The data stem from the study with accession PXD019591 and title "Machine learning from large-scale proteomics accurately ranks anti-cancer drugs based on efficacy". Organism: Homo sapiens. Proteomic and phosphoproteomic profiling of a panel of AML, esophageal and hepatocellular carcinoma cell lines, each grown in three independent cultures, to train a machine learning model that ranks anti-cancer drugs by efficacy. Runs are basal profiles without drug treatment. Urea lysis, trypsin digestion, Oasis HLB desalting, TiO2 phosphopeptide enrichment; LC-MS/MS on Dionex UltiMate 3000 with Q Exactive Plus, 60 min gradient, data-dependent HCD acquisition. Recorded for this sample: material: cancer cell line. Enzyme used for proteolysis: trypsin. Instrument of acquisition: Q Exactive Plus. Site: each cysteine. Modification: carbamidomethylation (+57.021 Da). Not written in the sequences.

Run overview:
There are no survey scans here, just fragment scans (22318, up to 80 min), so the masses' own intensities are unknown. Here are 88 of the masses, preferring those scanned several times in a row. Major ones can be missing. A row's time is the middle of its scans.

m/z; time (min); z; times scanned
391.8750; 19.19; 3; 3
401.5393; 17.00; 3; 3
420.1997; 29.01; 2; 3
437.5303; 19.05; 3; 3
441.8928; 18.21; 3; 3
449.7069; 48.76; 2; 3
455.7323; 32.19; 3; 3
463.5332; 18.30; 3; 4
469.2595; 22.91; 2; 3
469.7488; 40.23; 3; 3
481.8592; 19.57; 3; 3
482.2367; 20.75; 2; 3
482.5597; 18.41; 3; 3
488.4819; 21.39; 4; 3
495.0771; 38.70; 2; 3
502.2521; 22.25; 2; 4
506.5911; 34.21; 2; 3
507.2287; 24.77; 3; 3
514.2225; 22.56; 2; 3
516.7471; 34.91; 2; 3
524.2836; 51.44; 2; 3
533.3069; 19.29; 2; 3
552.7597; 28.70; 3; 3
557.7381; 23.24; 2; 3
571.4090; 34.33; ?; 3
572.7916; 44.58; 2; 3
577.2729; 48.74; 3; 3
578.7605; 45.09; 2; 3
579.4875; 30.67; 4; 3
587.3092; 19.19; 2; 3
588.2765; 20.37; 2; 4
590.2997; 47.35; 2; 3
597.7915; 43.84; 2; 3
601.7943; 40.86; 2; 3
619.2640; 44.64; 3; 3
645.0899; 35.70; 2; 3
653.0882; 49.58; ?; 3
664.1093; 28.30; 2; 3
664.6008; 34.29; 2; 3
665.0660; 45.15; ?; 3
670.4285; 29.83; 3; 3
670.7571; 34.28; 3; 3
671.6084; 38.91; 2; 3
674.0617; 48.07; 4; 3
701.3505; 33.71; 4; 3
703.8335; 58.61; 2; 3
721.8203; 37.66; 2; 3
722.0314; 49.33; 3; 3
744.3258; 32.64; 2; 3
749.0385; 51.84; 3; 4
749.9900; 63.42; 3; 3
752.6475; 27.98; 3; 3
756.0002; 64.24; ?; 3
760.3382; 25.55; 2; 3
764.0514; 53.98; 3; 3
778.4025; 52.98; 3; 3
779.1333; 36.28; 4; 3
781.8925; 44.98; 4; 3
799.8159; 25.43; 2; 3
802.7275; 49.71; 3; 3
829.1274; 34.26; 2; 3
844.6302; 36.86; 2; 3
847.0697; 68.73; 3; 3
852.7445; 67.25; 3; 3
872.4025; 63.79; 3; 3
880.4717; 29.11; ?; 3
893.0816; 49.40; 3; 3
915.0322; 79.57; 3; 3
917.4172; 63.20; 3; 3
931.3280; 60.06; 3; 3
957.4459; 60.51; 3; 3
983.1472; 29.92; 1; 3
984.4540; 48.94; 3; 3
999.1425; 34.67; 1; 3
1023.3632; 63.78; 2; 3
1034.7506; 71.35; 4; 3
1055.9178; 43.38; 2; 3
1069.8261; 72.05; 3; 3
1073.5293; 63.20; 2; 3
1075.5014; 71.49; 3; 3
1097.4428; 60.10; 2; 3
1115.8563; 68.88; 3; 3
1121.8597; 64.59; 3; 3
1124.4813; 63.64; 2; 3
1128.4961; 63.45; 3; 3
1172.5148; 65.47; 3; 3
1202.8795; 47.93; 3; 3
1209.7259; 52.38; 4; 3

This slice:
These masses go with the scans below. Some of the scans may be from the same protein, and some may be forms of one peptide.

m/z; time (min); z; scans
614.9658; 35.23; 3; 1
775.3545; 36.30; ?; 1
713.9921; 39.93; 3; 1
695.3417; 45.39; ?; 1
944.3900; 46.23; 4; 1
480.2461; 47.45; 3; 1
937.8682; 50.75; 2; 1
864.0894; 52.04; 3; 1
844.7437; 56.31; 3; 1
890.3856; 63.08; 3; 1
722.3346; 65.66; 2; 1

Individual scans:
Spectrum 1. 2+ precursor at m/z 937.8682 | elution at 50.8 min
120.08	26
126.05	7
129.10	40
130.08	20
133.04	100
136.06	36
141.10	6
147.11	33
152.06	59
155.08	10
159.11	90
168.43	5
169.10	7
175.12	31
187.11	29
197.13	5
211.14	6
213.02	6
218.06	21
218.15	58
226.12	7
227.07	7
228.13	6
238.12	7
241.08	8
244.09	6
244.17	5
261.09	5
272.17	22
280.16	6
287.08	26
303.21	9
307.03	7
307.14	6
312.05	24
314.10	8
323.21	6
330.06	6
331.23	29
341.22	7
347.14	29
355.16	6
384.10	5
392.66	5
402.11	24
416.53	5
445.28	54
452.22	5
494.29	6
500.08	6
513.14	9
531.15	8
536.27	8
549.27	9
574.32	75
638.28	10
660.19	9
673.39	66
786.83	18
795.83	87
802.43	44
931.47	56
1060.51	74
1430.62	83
Fragment annotation:
y1 +K	147.11
y2 +A	218.15
y3 +L	331.23
y4 +N	445.28
y5 +E	574.32
y6 +V	673.39
y7 +E	802.43
y8 +E	931.47
y9 +E	1060.51
b2 +SV	187.11
b3 +C	347.14
y1-H2O	129.10
y1-NH3	130.08
y13-H3PO4	1430.62
y14-H3PO4++	795.83
b2-H2O	169.10
a2	159.11
int CG	218.06
int NL	228.13
int EN	244.09
int CGS[+79.9663]D	500.08
immonium C(cam)	133.04
Suggested sequence: SVCGS[+79.9663]DEEEEVENLAK
Conf.: 0.99
From: UBX domain-containing protein 7 (UBXN7, O94888)

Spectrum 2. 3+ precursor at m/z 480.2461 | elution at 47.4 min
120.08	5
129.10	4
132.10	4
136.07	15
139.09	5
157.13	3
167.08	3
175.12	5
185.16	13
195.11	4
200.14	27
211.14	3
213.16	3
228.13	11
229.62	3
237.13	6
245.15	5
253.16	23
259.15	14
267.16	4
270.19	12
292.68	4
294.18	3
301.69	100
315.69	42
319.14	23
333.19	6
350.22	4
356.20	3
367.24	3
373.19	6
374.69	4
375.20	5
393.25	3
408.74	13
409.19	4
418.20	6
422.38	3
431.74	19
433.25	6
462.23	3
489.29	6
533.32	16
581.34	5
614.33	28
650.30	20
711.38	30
Fragment annotation:
y2 +HY	319.14
y3 +V	418.20
y4++ +V	259.15
y5 +P	614.33
y6 +P	711.38
b2 +LR	270.19
b3 +P	367.24
b2-NH3	253.16
b3-NH3	350.22
b3-H2O++	175.12
b5-H3PO4	533.32
b5-H3PO4++	267.16
b6-H3PO4++	315.69
int PPV	294.18
int PVVH	433.25
Suggested sequence: LRPPS[+79.9663]PPPVVHY
Conf.: 0.99
From: Ecto-NOX disulfide-thiol exchanger 2 (ENOX2, Q16206)

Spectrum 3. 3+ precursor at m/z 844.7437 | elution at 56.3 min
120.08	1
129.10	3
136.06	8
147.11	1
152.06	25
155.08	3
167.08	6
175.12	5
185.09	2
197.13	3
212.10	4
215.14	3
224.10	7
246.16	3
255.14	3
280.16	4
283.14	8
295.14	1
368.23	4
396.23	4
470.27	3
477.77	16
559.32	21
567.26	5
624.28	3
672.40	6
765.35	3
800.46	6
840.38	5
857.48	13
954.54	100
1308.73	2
Fragment annotation:
y1 +R	175.12
y5	559.32
y5++	280.16
y6 +L	672.40
y8 +GA	800.46
y9 +G	857.48
y10 +P	954.54
y10++	477.77
y14	1308.73
int GP	155.08
int PS-H2O	167.08
int PS	185.09
int PV	197.13
int GPG	212.10
int PGGA	283.14
int PGGAL	396.23
Suggested sequence: MTSS[+79.9663]PVGPGTASAGPSLPGGALPTSVR
Conf.: 0.50
Runners-up: MTS[+79.9663]SPVGPGTASAGPSLPGGALPTSVR [0.15]; MTSSPVGPGTAS[+79.9663]AGPSLPGGALPTSVR [0.10]; MT[+79.9663]SSPVGPGTASAGPSLPGGALPTSVR [0.05]
Positional isomers that this scan does not fully resolve.
From: Nuclear receptor coactivator 6 (NCOA6, Q14686)

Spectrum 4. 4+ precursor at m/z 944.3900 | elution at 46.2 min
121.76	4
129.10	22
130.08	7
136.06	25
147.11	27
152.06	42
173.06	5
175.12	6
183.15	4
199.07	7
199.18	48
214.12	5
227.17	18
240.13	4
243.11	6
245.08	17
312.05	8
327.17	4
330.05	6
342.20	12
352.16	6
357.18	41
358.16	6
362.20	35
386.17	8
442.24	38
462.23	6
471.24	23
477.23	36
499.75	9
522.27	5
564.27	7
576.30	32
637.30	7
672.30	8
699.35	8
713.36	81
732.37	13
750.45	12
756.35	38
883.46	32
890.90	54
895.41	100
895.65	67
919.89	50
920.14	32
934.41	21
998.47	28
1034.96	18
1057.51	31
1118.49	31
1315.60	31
Fragment annotation:
y1 +K	147.11
y3 +SQ	362.20
y4 +D	477.23
y5 +V	576.30
y6 +H	713.36
y6++	357.18
y8 +GI	883.46
y8++	442.24
y9 +D	998.47
y9++	499.75
y10++ +E	564.27
y12++ +SE	672.30
b2 +IL	227.17
b3 +D	342.20
b4 +E	471.24
b6 +LD	699.35
b9 +KDD	1057.51
b13++	756.35
y1-H2O	129.10
y1-NH3	130.08
b16-H3PO4++	890.90
a2	199.18
p-H3PO4++++	919.89
int DG	173.06
int DE	245.08
int HVD	352.16
int LDE	358.16
p-H3PO4++++ iso1	920.14
Suggested sequence: ILDELDKDDSTHESLS[+79.9663]QES[+79.9663]ESEEDGIHVDSQK
Conf.: 0.25
Runners-up: ILDELDKDDSTHES[+79.9663]LS[+79.9663]QESESEEDGIHVDSQK [0.10]; ILDELDKDDSTHES[+79.9663]LSQES[+79.9663]ESEEDGIHVDSQK [0.10]; ILDELDKDDSTHESLS[+79.9663]QESES[+79.9663]EEDGIHVDSQK [0.10]
Positional isomers that this scan does not fully resolve.
From: RNA polymerase II-associated protein 3 (RPAP3, Q9H6T3), if the peptide is right

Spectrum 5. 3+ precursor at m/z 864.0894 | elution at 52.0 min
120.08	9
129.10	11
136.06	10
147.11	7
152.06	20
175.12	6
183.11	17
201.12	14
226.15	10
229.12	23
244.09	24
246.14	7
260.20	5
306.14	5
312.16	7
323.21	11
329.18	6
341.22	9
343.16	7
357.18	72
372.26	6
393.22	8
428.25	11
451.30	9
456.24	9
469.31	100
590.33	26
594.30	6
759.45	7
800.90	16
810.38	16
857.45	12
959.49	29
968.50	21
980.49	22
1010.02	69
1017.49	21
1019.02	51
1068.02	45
Fragment annotation:
y1 +K	147.11
y3 +PK	372.26
y4 +P	469.31
y7 +SSS[+79.9663]	810.38
y9 +GL	980.49
y19++	1017.49
b2 +LD	229.12
b3 +Q	357.18
b4 +V	456.24
y1-H2O	129.10
y4-H2O	451.30
y19-H3PO4++	968.50
y20-H3PO4++	1019.02
b8-NH3	857.45
a2	201.12
a3	329.18
a4	428.25
int PK	226.15
int DQ	244.09
int TGF	306.14
int PPK	323.21
int DQV	343.16
immonium F	120.08
Suggested sequence: LDQVTGFLGEHGQLDGLSSS[+79.9663]PPKK
Conf.: 0.75
Runners-up: LDQVTGFLGEHGQLDGLSS[+79.9663]SPPKK [0.05]; LDQVTGFLGEHGQLDGLS[+79.9663]SSPPKK [0.05]
Positional isomers that this scan does not fully resolve.
From: UBX domain-containing protein 7 (UBXN7, O94888)

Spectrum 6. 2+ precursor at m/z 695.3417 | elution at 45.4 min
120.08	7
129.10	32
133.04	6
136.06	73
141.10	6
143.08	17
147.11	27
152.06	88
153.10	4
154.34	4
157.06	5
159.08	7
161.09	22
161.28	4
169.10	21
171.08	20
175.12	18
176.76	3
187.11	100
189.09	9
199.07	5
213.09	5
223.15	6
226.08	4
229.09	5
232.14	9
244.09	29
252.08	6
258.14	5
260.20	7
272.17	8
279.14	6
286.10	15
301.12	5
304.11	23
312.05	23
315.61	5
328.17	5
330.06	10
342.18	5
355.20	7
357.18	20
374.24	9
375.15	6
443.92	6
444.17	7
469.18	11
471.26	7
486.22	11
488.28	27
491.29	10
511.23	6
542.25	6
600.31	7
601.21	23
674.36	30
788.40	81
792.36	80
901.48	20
Fragment annotation:
y1 +K	147.11
y2 +L	260.20
y3 +N	374.24
y4 +N	488.28
y5 +W	674.36
y6 +N	788.40
y7 +I	901.48
b2 +TS	189.09
b3 +D	304.11
b4 +A	375.15
y1-H2O	129.10
y4-NH3	471.26
b2-H2O	171.08
b3-H2O	286.10
a2	161.09
int DAN	301.12
int NIN	342.18
Suggested sequence: TSDANINWNNLK
Conf.: 0.99
From: Serotransferrin (TF, Q29443, Bos taurus), a common contaminant

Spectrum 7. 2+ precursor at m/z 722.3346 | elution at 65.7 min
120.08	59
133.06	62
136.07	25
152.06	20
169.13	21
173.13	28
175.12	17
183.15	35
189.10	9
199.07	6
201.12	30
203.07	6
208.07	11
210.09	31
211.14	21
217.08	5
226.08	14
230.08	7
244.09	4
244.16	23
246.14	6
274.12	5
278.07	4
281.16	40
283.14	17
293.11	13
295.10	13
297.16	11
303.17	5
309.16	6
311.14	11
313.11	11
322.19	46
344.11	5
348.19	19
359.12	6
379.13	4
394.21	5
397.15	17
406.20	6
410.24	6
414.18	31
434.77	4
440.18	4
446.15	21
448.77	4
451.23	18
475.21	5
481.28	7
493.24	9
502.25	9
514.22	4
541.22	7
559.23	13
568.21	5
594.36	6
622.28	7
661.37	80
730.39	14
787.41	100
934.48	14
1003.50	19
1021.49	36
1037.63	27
Fragment annotation: no ion series assigned
Suggested sequence: no confident match

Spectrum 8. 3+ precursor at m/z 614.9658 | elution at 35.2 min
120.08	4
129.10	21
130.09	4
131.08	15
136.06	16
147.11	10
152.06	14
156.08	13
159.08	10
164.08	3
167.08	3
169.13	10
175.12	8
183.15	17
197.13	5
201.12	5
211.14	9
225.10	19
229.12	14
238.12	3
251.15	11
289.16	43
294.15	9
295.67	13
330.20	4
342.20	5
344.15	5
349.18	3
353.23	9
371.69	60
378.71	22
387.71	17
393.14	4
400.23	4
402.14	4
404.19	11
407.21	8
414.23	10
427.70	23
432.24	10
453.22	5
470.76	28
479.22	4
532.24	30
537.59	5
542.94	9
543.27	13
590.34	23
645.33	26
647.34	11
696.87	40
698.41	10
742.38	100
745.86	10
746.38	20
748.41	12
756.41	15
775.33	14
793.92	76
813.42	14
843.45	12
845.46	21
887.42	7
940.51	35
Fragment annotation:
y1 +R	175.12
y2 +N	289.16
y3 +D	404.19
y4 +Q	532.24
y5 +L	645.33
y6 +P	742.38
y6++	371.69
y7 +A	813.42
y7++	407.21
b2 +AS	159.08
y15-H3PO4++	793.92
b3-H2O	238.12
b6-H2O	590.34
b6-H2O++	295.67
b8-H3PO4	748.41
b9-H3PO4	845.46
a2	131.08
int PV-CO	169.13
int PL-CO	183.15
int PV	197.13
int PL	211.14
int PVR	353.23
Suggested sequence: ASPVRPAS[+79.9663]PSAPLQDNR
Conf.: 0.95
From: Filamin A-interacting protein 1-like (FILIP1L, Q4L180)

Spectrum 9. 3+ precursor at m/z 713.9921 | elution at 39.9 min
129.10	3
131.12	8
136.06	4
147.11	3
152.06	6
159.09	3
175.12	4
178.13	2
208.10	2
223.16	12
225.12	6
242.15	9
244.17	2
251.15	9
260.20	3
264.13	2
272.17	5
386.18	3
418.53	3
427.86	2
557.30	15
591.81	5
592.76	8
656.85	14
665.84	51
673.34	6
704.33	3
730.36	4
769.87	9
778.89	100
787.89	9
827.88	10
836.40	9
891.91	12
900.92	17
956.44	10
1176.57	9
Fragment annotation: no ion series assigned
Suggested sequence: none found

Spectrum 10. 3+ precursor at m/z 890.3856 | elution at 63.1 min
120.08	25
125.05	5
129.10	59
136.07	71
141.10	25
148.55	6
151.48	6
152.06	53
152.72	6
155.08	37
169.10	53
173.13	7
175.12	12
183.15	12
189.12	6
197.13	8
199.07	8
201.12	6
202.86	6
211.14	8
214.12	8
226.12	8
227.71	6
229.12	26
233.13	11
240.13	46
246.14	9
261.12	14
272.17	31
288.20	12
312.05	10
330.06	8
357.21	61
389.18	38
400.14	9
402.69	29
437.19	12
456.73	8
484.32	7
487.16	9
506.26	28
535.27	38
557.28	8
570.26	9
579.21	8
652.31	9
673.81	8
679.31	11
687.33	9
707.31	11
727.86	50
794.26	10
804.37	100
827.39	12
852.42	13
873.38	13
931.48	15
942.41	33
Fragment annotation:
y1 +R	175.12
y2 +L	288.20
y4 +SC	535.27
y6 +GD	707.31
y7 +P	804.37
y7++	402.69
b8	687.33
y8-H3PO4	873.38
y8-H3PO4++	437.19
b2-H2O	199.07
b5-H2O	400.14
b7-H2O	570.26
int LGVS	357.21
Suggested sequence: SESGGLGVSM[+15.9949]VEYVLSSS[+79.9663]PGDSCLR
Conf.: 0.75
Runners-up: SESGGLGVSM[+15.9949]VEYVLS[+79.9663]SSPGDSCLR [0.05]
Positional isomers that this scan does not fully resolve.
From: Pumilio homolog 1 (PUM1, Q14671), if the peptide is right

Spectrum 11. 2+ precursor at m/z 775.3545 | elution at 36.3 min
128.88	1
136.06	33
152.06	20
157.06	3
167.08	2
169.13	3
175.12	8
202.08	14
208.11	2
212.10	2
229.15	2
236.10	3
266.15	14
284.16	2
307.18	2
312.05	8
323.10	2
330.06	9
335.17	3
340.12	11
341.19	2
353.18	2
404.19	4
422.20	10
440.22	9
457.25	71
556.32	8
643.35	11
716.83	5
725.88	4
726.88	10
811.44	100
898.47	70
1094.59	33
Fragment annotation:
y1 +R	175.12
y4 +PGQ	457.25
y5 +V	556.32
y6 +S	643.35
y8 +PA	811.44
y9 +S	898.47
y11 +PV	1094.59
b2 +NS	202.08
y4-NH3	440.22
int PVS-H2O	266.15
int PVS	284.16
Suggested sequence: NSSS[+79.9663]PVSPASVPGQR
Conf.: 0.85
Runners-up: NSS[+79.9663]SPVSPASVPGQR [0.15]
Positional isomers that this scan does not fully resolve.
From: Probable E3 ubiquitin-protein ligase IRF2BPL (IRF2BPL, Q9H1B7)

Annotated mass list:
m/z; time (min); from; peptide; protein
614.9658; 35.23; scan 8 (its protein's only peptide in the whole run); ASPVRPAS[+79.9663]PSAPLQDNR; FILIP1L (rests on one peptide)
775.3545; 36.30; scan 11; NSSS[+79.9663]PVSPASVPGQR (site uncertain); IRF2BPL
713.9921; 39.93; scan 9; not assigned; -
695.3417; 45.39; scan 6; TSDANINWNNLK; TF of Bos taurus, a contaminant
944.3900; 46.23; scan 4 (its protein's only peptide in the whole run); ILDELDKDDSTHESLS[+79.9663]QES[+79.9663]ESEEDGIHVDSQK (only a guess); RPAP3, if the peptide is right (rests on one peptide)
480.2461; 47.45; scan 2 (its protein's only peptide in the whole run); LRPPS[+79.9663]PPPVVHY; ENOX2 (rests on one peptide)
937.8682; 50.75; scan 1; SVCGS[+79.9663]DEEEEVENLAK; UBXN7
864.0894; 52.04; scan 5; LDQVTGFLGEHGQLDGLSSS[+79.9663]PPKK (site uncertain); UBXN7
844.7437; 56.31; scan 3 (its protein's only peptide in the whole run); MTSS[+79.9663]PVGPGTASAGPSLPGGALPTSVR (site uncertain); NCOA6 (rests on one peptide)
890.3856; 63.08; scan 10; SESGGLGVSM[+15.9949]VEYVLSSS[+79.9663]PGDSCLR (uncertain); PUM1, if the peptide is right
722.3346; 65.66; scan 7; not assigned; -

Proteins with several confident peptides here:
- Scans 1 and 5: 2 peptides of UBX domain-containing protein 7 (UBXN7, O94888). These scans cover residues 251-274 and 331-346 of its 489 residues.